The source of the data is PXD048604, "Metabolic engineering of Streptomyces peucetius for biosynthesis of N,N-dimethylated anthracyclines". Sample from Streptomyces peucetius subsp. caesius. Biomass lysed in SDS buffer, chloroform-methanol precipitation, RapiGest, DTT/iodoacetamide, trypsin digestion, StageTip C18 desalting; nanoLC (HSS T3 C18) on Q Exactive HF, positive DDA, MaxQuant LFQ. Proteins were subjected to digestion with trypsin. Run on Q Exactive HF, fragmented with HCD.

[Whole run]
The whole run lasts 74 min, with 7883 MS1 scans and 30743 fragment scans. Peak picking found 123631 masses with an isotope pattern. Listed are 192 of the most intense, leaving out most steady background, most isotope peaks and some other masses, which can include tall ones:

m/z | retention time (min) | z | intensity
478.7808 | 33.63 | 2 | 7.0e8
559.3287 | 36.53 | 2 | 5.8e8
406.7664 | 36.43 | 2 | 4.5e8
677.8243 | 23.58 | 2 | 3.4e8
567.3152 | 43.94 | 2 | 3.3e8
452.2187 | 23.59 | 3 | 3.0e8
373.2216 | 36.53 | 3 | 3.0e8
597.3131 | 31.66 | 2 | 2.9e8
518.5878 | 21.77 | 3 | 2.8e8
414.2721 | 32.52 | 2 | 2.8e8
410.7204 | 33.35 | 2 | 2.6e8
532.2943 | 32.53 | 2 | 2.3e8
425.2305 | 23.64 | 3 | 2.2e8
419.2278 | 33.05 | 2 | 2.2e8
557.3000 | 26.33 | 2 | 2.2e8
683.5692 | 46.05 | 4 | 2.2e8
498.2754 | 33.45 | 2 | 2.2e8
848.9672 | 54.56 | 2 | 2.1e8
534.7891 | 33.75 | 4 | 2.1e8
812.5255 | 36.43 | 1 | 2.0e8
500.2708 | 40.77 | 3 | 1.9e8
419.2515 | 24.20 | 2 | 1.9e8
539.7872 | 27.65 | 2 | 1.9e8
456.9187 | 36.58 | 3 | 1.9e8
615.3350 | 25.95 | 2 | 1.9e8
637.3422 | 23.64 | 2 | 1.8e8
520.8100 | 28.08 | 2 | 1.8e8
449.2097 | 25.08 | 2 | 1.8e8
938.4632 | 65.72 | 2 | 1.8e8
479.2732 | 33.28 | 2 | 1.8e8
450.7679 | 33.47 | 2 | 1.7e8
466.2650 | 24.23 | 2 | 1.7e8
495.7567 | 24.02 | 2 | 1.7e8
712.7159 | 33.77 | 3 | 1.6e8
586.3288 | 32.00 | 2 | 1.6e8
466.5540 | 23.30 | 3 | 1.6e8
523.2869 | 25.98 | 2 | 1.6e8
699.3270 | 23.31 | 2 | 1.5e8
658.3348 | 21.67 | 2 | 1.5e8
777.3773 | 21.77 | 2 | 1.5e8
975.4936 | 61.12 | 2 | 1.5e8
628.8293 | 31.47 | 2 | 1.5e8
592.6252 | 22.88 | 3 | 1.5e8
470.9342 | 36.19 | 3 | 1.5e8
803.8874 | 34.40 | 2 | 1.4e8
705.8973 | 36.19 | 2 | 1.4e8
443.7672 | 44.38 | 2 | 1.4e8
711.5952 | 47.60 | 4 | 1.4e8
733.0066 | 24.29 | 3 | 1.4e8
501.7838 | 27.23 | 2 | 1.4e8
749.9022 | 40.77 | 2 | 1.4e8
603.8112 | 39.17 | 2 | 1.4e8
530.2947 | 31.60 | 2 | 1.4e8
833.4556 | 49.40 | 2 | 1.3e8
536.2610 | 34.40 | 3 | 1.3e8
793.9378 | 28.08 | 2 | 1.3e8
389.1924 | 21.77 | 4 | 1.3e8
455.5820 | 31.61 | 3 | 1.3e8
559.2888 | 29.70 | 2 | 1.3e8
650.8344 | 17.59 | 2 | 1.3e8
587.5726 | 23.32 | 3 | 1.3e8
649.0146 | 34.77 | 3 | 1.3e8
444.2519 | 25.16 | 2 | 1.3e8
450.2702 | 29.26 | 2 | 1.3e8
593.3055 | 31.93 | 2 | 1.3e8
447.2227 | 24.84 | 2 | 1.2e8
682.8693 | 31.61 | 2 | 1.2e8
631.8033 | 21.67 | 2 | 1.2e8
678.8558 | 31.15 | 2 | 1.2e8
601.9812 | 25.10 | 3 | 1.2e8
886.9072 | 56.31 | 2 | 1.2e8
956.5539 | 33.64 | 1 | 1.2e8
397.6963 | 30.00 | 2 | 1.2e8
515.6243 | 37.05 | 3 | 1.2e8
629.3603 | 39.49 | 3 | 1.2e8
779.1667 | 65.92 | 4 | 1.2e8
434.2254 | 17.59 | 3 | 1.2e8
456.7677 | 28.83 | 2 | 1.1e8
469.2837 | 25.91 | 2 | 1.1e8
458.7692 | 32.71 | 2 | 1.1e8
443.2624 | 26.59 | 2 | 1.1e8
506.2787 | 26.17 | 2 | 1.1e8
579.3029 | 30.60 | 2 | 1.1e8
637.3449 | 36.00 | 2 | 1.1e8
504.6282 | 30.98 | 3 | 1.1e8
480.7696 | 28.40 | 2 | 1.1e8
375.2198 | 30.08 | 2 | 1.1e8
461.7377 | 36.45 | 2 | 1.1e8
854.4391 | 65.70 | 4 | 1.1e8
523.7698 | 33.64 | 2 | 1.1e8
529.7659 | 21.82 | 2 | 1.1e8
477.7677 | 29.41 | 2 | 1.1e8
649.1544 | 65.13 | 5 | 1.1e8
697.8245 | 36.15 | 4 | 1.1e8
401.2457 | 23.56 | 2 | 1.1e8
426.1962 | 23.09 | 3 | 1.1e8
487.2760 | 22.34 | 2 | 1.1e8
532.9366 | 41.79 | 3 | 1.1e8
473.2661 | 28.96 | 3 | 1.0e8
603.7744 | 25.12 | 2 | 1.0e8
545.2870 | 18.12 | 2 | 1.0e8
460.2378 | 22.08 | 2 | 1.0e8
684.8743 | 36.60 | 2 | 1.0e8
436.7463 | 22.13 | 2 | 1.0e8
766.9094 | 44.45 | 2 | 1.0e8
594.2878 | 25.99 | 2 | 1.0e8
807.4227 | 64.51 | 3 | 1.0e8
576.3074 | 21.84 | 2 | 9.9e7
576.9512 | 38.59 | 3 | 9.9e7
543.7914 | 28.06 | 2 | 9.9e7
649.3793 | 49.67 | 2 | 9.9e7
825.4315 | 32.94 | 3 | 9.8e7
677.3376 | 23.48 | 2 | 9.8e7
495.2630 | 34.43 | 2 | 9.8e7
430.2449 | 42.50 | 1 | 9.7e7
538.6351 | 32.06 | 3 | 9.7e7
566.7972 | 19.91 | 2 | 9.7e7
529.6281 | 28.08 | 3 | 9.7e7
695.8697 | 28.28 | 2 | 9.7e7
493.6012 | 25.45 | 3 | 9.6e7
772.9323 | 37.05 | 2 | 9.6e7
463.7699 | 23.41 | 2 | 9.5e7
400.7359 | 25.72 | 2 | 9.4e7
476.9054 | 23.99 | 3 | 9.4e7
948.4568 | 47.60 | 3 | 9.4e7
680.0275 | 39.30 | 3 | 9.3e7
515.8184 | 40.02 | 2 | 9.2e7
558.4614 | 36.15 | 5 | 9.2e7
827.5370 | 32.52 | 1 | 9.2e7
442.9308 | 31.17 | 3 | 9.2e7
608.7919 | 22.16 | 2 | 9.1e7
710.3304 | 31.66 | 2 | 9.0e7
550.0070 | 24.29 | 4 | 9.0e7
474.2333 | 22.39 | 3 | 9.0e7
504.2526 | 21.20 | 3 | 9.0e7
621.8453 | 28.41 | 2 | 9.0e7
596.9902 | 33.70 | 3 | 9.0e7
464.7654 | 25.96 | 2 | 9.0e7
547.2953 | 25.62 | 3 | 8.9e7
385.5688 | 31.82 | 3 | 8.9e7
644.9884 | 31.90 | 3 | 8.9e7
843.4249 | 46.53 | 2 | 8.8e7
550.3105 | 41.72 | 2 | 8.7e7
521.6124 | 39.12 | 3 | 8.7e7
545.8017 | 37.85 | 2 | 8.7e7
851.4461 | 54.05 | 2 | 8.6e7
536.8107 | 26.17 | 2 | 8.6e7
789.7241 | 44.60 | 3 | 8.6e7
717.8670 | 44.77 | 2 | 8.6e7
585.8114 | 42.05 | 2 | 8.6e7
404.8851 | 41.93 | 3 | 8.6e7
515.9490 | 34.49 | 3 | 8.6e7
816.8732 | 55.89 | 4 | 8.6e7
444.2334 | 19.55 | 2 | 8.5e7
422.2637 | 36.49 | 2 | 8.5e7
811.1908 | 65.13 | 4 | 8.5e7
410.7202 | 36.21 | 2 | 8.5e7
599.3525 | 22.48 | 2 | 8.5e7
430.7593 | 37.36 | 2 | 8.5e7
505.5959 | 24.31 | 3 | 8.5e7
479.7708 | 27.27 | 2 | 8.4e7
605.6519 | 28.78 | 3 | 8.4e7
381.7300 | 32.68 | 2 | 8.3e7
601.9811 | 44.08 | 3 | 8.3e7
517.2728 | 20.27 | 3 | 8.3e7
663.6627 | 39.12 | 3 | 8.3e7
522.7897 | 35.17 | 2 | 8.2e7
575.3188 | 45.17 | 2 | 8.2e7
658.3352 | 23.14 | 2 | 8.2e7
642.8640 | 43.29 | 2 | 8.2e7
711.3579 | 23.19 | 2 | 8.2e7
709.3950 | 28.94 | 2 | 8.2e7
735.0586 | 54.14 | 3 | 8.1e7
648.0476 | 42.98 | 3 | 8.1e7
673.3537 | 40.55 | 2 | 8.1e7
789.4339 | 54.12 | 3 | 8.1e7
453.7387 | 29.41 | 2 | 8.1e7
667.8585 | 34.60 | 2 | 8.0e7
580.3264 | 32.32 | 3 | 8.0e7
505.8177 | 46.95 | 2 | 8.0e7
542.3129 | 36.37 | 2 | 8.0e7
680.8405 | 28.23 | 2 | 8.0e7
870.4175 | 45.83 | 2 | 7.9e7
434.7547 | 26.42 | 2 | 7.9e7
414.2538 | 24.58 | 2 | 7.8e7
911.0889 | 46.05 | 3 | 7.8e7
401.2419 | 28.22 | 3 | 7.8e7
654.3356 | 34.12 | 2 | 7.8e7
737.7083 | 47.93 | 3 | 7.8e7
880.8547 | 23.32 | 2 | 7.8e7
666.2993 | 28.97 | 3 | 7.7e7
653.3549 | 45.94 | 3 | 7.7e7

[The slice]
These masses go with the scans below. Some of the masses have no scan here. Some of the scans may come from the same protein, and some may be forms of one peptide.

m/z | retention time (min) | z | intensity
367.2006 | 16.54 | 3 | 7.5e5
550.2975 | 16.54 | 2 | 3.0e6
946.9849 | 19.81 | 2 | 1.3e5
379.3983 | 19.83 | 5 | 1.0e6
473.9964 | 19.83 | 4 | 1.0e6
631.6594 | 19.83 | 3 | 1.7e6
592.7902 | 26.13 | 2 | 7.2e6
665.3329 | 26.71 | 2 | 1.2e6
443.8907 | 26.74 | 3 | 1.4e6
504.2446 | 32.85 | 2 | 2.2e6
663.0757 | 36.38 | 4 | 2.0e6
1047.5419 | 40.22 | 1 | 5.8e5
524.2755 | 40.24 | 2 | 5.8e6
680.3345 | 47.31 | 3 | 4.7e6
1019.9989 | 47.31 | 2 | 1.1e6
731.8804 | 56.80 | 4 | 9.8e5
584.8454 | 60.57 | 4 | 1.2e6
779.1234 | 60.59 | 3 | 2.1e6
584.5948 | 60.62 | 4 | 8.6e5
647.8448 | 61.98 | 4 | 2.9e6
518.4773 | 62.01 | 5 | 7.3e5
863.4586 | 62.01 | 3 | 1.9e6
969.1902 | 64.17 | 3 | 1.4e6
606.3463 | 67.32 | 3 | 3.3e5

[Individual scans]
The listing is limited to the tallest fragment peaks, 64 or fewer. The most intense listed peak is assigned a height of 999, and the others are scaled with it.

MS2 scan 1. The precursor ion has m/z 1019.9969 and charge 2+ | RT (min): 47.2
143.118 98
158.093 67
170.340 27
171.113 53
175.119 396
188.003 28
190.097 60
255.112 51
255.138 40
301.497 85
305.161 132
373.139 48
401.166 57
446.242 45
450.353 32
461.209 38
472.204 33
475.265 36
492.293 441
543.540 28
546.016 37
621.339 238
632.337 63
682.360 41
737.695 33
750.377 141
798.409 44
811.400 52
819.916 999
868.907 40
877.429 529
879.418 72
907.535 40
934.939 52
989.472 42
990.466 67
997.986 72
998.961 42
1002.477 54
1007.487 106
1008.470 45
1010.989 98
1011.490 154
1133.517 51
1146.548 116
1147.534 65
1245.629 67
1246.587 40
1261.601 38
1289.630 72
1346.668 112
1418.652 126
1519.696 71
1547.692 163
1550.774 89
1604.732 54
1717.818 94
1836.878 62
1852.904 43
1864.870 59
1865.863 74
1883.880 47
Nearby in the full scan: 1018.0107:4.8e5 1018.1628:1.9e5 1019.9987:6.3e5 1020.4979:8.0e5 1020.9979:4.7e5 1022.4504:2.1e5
Best hit: AVDDAGFTVRQEEEGLFR [99%]
From: GTPase Obg (obgE, A0ABY6I544)
Ion assignments: 143.118: a2+ | 158.093: y1-NH3+ | 171.113: b2+ | 175.119: y1+ | 305.161: y2-NH3+ | 401.166: b4+ | 472.204: b5+ | 475.265: y4-NH3+ | 492.293: y4+ | 621.339: y5+ | 682.360: y11++ | 750.377: y6+ | 811.400: y14-NH3++ | 819.916: y14++ | 868.907: y15-NH3++ | 877.429: y15++ | 879.418: y7+ | 934.939: y16++ | 989.472: y8-H2O+ | 990.466: y8-NH3+ | 1007.487: y8+ | 1010.989: precursor-H2O++ | 1011.490: precursor-NH3++ | 1146.548: y9-NH3+ | 1245.629: y10-NH3+ | 1289.630: b12+ | 1346.668: y11-NH3+ | 1418.652: b13+ | 1519.696: a14+ | 1547.692: b14+ | 1550.774: y13-NH3+ | 1604.732: b15+ | 1717.818: b16+ | 1836.878: a17+ | 1864.870: b17+ | 1865.863: b17+ M+1

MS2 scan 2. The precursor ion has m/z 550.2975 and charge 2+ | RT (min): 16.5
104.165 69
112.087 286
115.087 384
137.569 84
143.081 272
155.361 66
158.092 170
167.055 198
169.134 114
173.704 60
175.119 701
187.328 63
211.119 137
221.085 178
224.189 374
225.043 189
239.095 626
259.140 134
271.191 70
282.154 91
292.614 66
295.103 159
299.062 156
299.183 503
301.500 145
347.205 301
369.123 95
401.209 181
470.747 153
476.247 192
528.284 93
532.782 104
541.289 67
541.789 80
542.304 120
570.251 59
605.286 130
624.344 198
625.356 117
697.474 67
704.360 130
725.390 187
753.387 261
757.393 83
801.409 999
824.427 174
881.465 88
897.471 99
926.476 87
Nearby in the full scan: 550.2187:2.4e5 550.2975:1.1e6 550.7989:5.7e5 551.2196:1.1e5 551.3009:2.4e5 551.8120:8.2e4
Best hit: AARPVEEATR [99%]
From: GTPase Obg (obgE, A0ABY6I544)
Ion assignments: 112.087: Imm-R-NH3 | 115.087: a2+ | 143.081: b2+ | 158.092: y1-NH3+ | 175.119: y1+ | 259.140: y2-NH3+ | 271.191: a3+ | 282.154: b3-NH3+ | 299.183: b3+ | 347.205: y3+ | 401.209: y7++ | 470.747: y8-NH3++ | 476.247: y4+ | 541.289: precursor-H2O++ | 541.789: precursor-NH3++ | 605.286: y5+ | 624.344: b6+ | 704.360: y6+ | 725.390: a7+ | 753.387: b7+ | 801.409: y7+ | 824.427: b8+

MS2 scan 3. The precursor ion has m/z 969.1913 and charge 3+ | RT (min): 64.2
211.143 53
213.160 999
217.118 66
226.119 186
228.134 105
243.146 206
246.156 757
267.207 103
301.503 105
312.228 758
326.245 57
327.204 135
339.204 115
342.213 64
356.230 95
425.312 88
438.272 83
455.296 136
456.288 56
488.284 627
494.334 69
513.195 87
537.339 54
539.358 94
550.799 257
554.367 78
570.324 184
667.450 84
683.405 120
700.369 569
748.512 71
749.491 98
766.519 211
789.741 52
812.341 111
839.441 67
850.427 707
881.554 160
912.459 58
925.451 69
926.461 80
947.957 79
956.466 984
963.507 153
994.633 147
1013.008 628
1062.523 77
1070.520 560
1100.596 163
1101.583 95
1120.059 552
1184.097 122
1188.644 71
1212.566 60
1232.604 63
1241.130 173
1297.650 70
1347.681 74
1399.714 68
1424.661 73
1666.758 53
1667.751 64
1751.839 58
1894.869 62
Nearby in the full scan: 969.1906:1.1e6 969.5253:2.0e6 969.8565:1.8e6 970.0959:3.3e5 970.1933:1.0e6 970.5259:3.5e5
Best hit: IVVLNKVDIPDGQDLADMIRPDLEAR [99%]
From: GTPase Obg (obgE, A0ABY6I544)
Ion assignments: 211.143: internal IP | 213.160: b2+ | 228.134: internal LN | 243.146: internal NK | 246.156: y2+ | 312.228: b3+ | 327.204: internal VLN | 342.213: internal NKV | 356.230: internal LNK | 425.312: b4+ | 455.296: internal VLNK | 488.284: y4+ | 513.195: internal PDGQD | 537.339: b10-H2O++ | 539.358: b5+ | 550.799: y9++ | 667.450: b6+ | 700.369: y6+ | 748.512: b7-H2O+ | 749.491: b7-NH3+ | 766.519: b7+ | 839.441: y7-NH3+ | 850.427: y15++ | 881.554: b8+ | 947.957: y17-NH3++ | 956.466: y17++ | 963.507: precursor-NH3+++ | 994.633: b9+ | 1013.008: y18++ | 1070.520: y19++ | 1100.596: y9+ | 1120.059: y20++ | 1184.097: y21++ | 1232.604: y22-NH3++ | 1241.130: y22++

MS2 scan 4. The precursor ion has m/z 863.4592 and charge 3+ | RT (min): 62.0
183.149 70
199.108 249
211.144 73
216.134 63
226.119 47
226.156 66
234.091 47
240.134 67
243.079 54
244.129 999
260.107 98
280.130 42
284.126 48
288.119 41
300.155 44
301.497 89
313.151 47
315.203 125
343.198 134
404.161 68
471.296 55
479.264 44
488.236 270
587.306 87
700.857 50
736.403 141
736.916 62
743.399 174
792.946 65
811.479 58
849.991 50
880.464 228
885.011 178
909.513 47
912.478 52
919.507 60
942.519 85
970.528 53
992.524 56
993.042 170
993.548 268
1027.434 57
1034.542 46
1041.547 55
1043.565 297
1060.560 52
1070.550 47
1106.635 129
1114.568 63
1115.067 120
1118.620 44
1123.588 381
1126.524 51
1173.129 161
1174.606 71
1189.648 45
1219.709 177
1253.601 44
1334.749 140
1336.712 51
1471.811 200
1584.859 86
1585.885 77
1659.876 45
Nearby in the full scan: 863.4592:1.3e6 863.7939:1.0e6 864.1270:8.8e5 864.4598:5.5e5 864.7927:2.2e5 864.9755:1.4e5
Best hit: SGVVC[Carbamidomethyl]TTDALLHDLLLHRVPKDE [99%]
Ion assignments: 216.134: a3+ | 226.119: b3-H2O+ | 226.156: internal PK | 244.129: b3+ | 260.107: internal VC[Carbamidomethyl] | 288.119: internal TDA | 300.155: internal DAL | 315.203: a4+ | 343.198: b4+ | 479.264: internal LLHD | 488.236: y4+ | 587.306: y5+ | 736.403: y12++ | 743.399: y6+ | 792.946: y13++ | 880.464: y7+ | 885.011: y15++ | 942.519: y16++ | 992.524: b18-H2O++ | 993.042: y17++ | 993.548: y8+ | 1043.565: y18++ | 1106.635: y9+ | 1114.568: y19-H2O++ | 1115.067: y19-NH3++ | 1123.588: y19++ | 1173.129: y20++ | 1219.709: y10+ | 1334.749: y11+ | 1471.811: y12+ | 1584.859: y13+

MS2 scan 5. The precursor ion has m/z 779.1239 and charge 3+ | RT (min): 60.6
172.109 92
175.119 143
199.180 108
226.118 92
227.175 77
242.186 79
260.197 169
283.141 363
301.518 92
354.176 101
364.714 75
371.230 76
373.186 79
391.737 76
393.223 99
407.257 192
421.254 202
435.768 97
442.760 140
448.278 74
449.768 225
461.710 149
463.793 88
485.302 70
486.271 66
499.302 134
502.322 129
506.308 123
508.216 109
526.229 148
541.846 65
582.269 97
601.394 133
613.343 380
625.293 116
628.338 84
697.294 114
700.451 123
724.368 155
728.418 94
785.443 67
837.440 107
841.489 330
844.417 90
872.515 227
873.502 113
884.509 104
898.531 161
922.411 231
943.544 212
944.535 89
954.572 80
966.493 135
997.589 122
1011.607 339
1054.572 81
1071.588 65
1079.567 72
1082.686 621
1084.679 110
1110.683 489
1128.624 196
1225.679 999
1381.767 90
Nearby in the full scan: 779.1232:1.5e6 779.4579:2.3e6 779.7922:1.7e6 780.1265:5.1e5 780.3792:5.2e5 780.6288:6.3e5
Best hit: RKAPGFALLGVPGQAGDVVLELK [99%]
From: GTPase Obg (obgE, A0ABY6I544)
Ion assignments: 199.180: internal LL-CO | 226.118: internal APG | 227.175: internal LL | 242.186: y2-H2O+ | 260.197: y2+ | 283.141: internal PGQ | 354.176: internal PGQA | 364.714: b7++ | 371.230: y3-H2O+ | 373.186: internal APGF | 421.254: b8++ | 485.302: y4-NH3+ | 486.271: internal PGFAL | 502.322: y4+ | 506.308: b10++ | 526.229: internal PGQAGD | 601.394: y5+ | 613.343: y12++ | 700.451: y6+ | 728.418: b7+ | 872.515: y8+ | 943.544: y9+ | 954.572: b9+ | 1011.607: b10+ | 1054.572: y10-NH3+ | 1071.588: y10+ | 1082.686: a11+ | 1110.683: b11+ | 1128.624: y11+ | 1225.679: y12+ | 1381.767: y14+

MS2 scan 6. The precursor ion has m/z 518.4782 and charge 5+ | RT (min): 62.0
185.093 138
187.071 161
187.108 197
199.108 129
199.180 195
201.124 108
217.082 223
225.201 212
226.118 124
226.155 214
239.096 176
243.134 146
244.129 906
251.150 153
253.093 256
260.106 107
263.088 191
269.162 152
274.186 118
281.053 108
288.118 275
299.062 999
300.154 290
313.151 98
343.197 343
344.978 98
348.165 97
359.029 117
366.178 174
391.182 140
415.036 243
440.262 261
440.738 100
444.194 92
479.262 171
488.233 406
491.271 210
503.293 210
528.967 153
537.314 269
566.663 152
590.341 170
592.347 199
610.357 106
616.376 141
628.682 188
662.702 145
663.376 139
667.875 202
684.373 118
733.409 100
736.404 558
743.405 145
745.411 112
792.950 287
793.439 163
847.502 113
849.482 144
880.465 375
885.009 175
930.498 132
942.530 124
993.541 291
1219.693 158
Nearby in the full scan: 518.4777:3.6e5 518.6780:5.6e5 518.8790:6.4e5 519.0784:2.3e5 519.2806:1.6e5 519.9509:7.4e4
The same neutral mass as scan 4, in a different charge state and at about the same time. Recurring here: scan 4's y4+, y6+, y7+, y8+, y12++, y13++, y15++ and y16++.
Best hit: SGVVC[Carbamidomethyl]TTDALLHDLLLHRVPKDE [99%]
Ion assignments: 187.071: internal DA | 217.082: internal TD | 226.118: b3-H2O+ | 226.155: internal PK | 244.129: b3+ | 251.150: internal LH | 253.093: internal HD | 260.106: internal VC[Carbamidomethyl] | 263.088: y2+ | 288.118: internal TDA | 300.154: internal DAL | 343.197: b4+ | 366.178: internal LHD | 391.182: y3+ | 440.738: y7++ | 479.262: internal LLHD | 488.233: y4+ | 491.271: y12+++ | 528.967: y13+++ | 566.663: y14+++ | 590.341: y15+++ | 610.357: y10++ | 628.682: y16+++ | 667.875: y11++ | 733.409: b20+++ | 736.404: y12++ | 743.405: y6+ | 792.950: y13++ | 849.482: y14++ | 880.465: y7+ | 885.009: y15++ | 942.530: y16++ | 993.541: y8+

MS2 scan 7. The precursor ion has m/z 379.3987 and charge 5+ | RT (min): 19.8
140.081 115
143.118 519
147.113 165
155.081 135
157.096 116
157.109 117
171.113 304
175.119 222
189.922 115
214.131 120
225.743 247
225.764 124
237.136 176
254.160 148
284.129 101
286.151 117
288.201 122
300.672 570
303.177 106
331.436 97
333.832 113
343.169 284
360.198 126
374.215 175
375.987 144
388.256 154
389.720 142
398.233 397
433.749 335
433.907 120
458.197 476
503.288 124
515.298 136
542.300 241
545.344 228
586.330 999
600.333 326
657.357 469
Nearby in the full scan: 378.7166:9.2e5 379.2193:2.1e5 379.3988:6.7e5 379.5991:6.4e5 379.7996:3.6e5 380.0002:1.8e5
Best hit: RGEDHRFEAPRPAAQR [99%]
From: GTPase Obg (obgE, A0ABY6I544)
Ion assignments: 157.109: y1-H2O+ | 175.119: y1+ | 214.131: b2+ | 286.151: y2-NH3+ | 303.177: y2+ | 343.169: b3+ | 374.215: y3+ | 375.987: precursor-NH3^5 | 389.720: y7-NH3++ | 398.233: y7++ | 433.749: y8++ | 458.197: b4+ | 542.300: y5+

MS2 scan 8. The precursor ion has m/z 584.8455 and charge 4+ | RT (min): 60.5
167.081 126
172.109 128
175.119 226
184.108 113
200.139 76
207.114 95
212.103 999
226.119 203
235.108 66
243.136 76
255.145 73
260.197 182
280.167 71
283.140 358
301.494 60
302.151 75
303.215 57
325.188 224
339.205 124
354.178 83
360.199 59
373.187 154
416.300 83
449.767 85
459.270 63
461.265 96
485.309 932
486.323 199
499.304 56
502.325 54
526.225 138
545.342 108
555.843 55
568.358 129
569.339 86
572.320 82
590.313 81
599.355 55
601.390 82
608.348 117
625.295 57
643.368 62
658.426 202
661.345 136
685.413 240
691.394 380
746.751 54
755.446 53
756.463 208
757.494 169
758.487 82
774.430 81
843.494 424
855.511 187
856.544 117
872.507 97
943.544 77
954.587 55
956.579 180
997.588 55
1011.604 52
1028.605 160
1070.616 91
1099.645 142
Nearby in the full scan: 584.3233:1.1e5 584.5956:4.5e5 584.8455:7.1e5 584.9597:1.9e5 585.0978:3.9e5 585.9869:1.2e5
Best hit: unassigned

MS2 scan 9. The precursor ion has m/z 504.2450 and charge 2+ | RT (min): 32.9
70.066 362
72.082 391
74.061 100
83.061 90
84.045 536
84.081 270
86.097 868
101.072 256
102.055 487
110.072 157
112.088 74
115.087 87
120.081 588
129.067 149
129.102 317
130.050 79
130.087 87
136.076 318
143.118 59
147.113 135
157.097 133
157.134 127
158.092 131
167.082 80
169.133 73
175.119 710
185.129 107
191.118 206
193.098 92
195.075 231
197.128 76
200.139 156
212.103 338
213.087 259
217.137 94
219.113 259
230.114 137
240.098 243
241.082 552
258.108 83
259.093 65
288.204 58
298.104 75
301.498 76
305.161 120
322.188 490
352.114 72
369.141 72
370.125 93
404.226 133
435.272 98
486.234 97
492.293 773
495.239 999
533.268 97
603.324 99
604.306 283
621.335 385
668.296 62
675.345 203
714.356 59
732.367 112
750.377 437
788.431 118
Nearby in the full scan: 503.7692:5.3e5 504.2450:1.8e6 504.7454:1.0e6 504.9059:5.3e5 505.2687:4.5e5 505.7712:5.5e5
Compared with scan 1, the neutral mass is about 1031.50 Da lighter. Recurring here: that scan's y1+, y4+, y5+ and y6+.
Best hit: QEEEGLFR [99%]
From: GTPase Obg (obgE, A0ABY6I544)
Ion assignments: 84.045: Imm-E-H2O | 86.097: Imm-L/I | 101.072: a1+ | 102.055: Imm-E | 112.088: Imm-R-NH3 | 120.081: Imm-F | 158.092: y1-NH3+ | 175.119: y1+ | 230.114: a2+ | 240.098: b2-H2O+ | 241.082: b2-NH3+ | 258.108: b2+ | 259.093: internal EE | 305.161: y2-NH3+ | 322.188: y2+ | 369.141: b3-H2O+ | 370.125: b3-NH3+ | 435.272: y3+ | 492.293: y4+ | 495.239: precursor-H2O++ | 603.324: y5-H2O+ | 604.306: y5-NH3+ | 621.335: y5+ | 732.367: y6-H2O+ | 750.377: y6+

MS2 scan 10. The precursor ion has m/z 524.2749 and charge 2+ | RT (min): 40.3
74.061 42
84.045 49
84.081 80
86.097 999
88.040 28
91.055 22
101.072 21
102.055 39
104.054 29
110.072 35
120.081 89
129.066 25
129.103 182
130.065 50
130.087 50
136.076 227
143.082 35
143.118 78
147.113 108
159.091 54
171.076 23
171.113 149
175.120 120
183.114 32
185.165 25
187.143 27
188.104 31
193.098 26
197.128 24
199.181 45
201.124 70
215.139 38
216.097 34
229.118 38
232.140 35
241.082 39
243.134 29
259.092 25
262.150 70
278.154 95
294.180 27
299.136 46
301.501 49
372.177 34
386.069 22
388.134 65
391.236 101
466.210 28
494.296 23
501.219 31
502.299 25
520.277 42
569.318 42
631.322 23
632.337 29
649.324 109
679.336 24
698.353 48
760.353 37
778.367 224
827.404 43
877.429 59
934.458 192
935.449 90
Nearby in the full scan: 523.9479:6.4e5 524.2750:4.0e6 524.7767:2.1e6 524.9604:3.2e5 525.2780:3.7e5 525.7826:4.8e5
Best hit: LGVEEELMK [99%]
From: GTPase Obg (obgE, A0ABY6I544)
Ion assignments: 84.045: Imm-E-H2O | 84.081: Imm-K-NH3 | 86.097: Imm-L/I | 102.055: Imm-E | 104.054: Imm-M | 129.103: y1-H2O+ | 130.087: y1-NH3+ | 143.118: a2+ | 147.113: y1+ | 171.113: b2+ | 201.124: internal VE-CO | 215.139: internal EL-CO | 229.118: internal VE | 241.082: internal EE-H2O | 243.134: internal EL | 259.092: internal EE | 278.154: y2+ | 372.177: internal EEL | 388.134: internal EEE | 391.236: y3+ | 501.219: internal EEEL | 520.277: y4+ | 649.324: y5+ | 760.353: y6-H2O+ | 778.367: y6+ | 877.429: y7+ | 934.458: y8+

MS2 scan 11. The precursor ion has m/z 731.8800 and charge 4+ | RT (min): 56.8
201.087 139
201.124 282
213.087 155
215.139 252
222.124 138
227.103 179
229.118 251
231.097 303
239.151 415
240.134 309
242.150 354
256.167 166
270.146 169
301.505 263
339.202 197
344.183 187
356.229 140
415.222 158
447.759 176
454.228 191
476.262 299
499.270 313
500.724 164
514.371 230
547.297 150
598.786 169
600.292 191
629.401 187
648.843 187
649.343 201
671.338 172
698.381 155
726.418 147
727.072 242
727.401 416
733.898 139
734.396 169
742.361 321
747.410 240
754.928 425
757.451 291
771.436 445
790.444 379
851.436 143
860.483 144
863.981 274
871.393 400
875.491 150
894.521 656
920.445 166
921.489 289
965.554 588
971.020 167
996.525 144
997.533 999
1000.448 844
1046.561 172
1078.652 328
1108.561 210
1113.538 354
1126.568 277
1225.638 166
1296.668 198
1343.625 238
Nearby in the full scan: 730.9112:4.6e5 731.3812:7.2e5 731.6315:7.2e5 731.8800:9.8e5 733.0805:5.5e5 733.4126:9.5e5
Best hit: no confident match

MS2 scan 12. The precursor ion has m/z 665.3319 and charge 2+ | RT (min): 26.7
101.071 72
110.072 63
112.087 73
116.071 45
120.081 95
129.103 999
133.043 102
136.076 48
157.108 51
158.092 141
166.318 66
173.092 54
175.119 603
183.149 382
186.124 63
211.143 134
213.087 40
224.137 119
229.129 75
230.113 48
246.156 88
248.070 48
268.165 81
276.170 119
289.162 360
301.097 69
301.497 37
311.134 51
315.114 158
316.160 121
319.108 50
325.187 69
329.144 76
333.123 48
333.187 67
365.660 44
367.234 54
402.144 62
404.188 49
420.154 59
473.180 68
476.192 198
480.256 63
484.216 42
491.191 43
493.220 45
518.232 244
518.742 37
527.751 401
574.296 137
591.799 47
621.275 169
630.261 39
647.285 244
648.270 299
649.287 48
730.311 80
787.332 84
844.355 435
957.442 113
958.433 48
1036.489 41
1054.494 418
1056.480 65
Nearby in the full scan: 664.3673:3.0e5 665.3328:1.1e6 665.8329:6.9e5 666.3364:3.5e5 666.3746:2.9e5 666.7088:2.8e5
Best hit: FKPLGGPDGGN[Deamidated]GGR [99%]
From: GTPase Obg (obgE, A0ABY6I544)
Ion assignments: 112.087: Imm-R-NH3 | 120.081: Imm-F | 157.108: y1-H2O+ | 158.092: y1-NH3+ | 175.119: y1+ | 268.165: internal PLG | 276.170: b2+ | 289.162: y3+ | 325.187: internal PLGG | 365.660: y8++ | 404.188: y4+ | 518.232: y6+ | 518.742: y12-H2O++ | 527.751: y12++ | 591.799: y13++ | 730.311: y8+ | 787.332: y9+ | 844.355: y10+ | 957.442: y11+ | 1036.489: y12-H2O+ | 1054.494: y12+

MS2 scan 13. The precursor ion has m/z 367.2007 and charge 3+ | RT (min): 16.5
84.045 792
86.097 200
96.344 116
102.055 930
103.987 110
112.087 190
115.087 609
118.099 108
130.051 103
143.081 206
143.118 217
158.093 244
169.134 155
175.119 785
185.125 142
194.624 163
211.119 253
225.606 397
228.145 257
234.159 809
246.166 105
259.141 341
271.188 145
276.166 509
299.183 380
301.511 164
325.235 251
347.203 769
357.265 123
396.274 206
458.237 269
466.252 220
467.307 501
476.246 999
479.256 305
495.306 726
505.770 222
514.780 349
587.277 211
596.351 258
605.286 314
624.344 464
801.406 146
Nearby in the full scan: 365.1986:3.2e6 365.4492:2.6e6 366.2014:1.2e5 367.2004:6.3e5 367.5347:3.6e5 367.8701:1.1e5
The same neutral mass as scan 2, in a different charge state and at about the same time. Recurring here: that scan's b2+, b3+, b6+, y1+, y3+, y4+, y5+ and y7+.
Best hit: AARPVEEATR [99%]
From: GTPase Obg (obgE, A0ABY6I544)
Ion assignments: 84.045: Imm-E-H2O | 102.055: Imm-E | 112.087: Imm-R-NH3 | 115.087: a2+ | 143.081: b2+ | 158.093: y1-NH3+ | 175.119: y1+ | 228.145: internal AR | 259.141: y2-NH3+ | 271.188: a3+ | 276.166: y2+ | 299.183: b3+ | 347.203: y3+ | 458.237: y4-H2O+ | 467.307: a5+ | 476.246: y4+ | 479.256: y8++ | 495.306: b5+ | 505.770: y9-H2O++ | 514.780: y9++ | 587.277: y5-H2O+ | 596.351: a6+ | 605.286: y5+ | 624.344: b6+ | 801.406: y7+

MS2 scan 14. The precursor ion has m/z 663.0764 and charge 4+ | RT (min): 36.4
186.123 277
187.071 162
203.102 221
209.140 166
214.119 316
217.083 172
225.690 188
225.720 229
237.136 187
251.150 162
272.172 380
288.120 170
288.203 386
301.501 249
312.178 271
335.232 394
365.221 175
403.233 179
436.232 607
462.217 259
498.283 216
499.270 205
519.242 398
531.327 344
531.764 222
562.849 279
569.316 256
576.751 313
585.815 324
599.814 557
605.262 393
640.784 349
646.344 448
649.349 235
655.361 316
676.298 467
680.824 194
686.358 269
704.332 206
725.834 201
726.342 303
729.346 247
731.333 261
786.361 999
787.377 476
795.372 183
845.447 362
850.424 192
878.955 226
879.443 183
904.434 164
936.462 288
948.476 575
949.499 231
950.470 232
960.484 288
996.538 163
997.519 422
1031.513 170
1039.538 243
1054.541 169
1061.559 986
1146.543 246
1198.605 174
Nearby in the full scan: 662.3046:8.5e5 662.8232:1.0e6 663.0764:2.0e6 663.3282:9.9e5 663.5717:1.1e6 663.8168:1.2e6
Best hit: TTFVDRVELHVAAGN[Deamidated]GGHGC[Carbamidomethyl]ASVHR as its M+1 isotope [90%]
From: GTPase Obg (obgE, A0ABY6I544)
Ion assignments: 203.102: b2+ | 312.178: y2+ | 462.217: y8++ | 498.283: y4+ | 519.242: y10++ | 569.316: y5+ | 576.751: y11++ | 599.814: b10++ | 605.262: y12++ | 640.784: y13++ | 649.349: b11++ | 676.298: y14++ | 725.834: y15++ | 726.342: y15++ M+1 | 729.346: y6+ | 786.361: y7+ | 948.476: b8+ | 960.484: b19++ | 1061.559: b9+

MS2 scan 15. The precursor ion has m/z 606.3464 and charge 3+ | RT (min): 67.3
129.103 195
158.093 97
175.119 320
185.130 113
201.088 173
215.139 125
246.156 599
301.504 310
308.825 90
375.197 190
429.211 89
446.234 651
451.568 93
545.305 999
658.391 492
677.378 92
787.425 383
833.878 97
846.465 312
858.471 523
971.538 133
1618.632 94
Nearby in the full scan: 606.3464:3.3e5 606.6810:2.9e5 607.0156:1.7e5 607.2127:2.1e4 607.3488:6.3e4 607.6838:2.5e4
Best hit: GLKELSFALAEIVAEAR [99%]
From: GTPase Obg (obgE, A0ABY6I544)
Ion assignments: 158.093: y1-NH3+ | 175.119: y1+ | 185.130: internal AL | 201.088: internal AE | 246.156: y2+ | 375.197: y3+ | 429.211: y4-NH3+ | 446.234: y4+ | 545.305: y5+ | 658.391: y6+ | 787.425: y7+ | 846.465: b8+ | 858.471: y8+ | 971.538: y9+

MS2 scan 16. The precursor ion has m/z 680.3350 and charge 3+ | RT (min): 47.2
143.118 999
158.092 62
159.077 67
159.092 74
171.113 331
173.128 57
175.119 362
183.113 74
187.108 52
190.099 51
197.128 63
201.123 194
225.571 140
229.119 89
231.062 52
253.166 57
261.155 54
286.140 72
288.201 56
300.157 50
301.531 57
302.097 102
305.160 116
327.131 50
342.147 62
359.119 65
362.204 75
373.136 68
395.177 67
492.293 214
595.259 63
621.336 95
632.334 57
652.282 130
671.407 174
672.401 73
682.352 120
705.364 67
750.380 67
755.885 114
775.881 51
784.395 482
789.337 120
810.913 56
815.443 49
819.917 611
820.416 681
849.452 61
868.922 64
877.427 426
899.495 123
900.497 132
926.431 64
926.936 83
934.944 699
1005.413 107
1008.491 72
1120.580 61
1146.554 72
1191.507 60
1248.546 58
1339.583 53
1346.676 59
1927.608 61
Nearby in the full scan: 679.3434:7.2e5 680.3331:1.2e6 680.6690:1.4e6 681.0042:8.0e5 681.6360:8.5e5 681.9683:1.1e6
The same neutral mass as scan 1, at another charge and at about the same time. The peaks in common include scan 1's y1+, y4+, y5+, y6+, y11++, y14++, y15++ and y16++.
Best hit: AVDDAGFTVRQEEEGLFR [99%]
From: GTPase Obg (obgE, A0ABY6I544)
Ion assignments: 143.118: a2+ | 158.092: y1-NH3+ | 171.113: b2+ | 173.128: internal TV-CO | 175.119: y1+ | 183.113: internal TV-H2O | 201.123: internal TV | 231.062: internal DD | 286.140: b3+ | 300.157: internal EGL | 302.097: internal DDA | 305.160: y2-NH3+ | 359.119: internal DDAG | 492.293: y4+ | 621.336: y5+ | 682.352: y11++ | 750.380: y6+ | 755.885: y12++ | 775.881: y13-NH3++ | 784.395: y13++ | 810.913: y14-H2O++ | 819.917: y14++ | 820.416: y14++ M+1 | 868.922: y15-NH3++ | 877.427: y15++ | 926.431: y16-NH3++ | 926.936: y16-NH3++ M+1 | 934.944: y16++ | 1146.554: y9-NH3+ | 1346.676: y11-NH3+

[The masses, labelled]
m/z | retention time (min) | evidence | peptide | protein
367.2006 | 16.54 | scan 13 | AARPVEEATR | obgE
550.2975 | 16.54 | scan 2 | AARPVEEATR | obgE
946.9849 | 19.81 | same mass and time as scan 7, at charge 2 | RGEDHRFEAPRPAAQR | obgE
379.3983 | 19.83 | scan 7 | RGEDHRFEAPRPAAQR | obgE
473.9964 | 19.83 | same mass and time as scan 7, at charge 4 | RGEDHRFEAPRPAAQR | obgE
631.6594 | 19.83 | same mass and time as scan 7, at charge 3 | RGEDHRFEAPRPAAQR | obgE
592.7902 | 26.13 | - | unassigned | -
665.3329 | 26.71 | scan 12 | FKPLGGPDGGN[Deamidated]GGR | obgE
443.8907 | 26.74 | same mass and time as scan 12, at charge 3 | FKPLGGPDGGN[Deamidated]GGR | obgE
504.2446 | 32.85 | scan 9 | QEEEGLFR | obgE
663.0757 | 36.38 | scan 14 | TTFVDRVELHVAAGN[Deamidated]GGHGC[Carbamidomethyl]ASVHR as its M+1 isotope | obgE
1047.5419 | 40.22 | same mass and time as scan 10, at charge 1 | LGVEEELMK | obgE
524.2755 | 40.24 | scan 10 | LGVEEELMK | obgE
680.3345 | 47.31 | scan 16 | AVDDAGFTVRQEEEGLFR | obgE
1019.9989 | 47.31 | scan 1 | AVDDAGFTVRQEEEGLFR | obgE
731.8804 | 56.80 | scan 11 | unassigned | -
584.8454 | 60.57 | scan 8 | unassigned | -
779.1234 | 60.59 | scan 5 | RKAPGFALLGVPGQAGDVVLELK | obgE
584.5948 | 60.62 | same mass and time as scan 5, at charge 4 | RKAPGFALLGVPGQAGDVVLELK | obgE
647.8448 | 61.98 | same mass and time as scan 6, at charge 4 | SGVVC[Carbamidomethyl]TTDALLHDLLLHRVPKDE | -
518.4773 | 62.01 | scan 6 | SGVVC[Carbamidomethyl]TTDALLHDLLLHRVPKDE | -
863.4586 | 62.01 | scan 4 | SGVVC[Carbamidomethyl]TTDALLHDLLLHRVPKDE | -
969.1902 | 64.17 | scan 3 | IVVLNKVDIPDGQDLADMIRPDLEAR | obgE
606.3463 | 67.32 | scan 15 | GLKELSFALAEIVAEAR | obgE

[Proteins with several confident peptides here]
- Scans 1, 2, 3, 5, 7, 9, 10, 12, 13, 14, 15 and 16: 10 peptides of GTPase Obg (obgE, A0ABY6I544). These scans cover residues 2-26, 29-42, 135-157, 278-303, 317-343, 350-367, 398-406 and 442-457 of its 478 residues.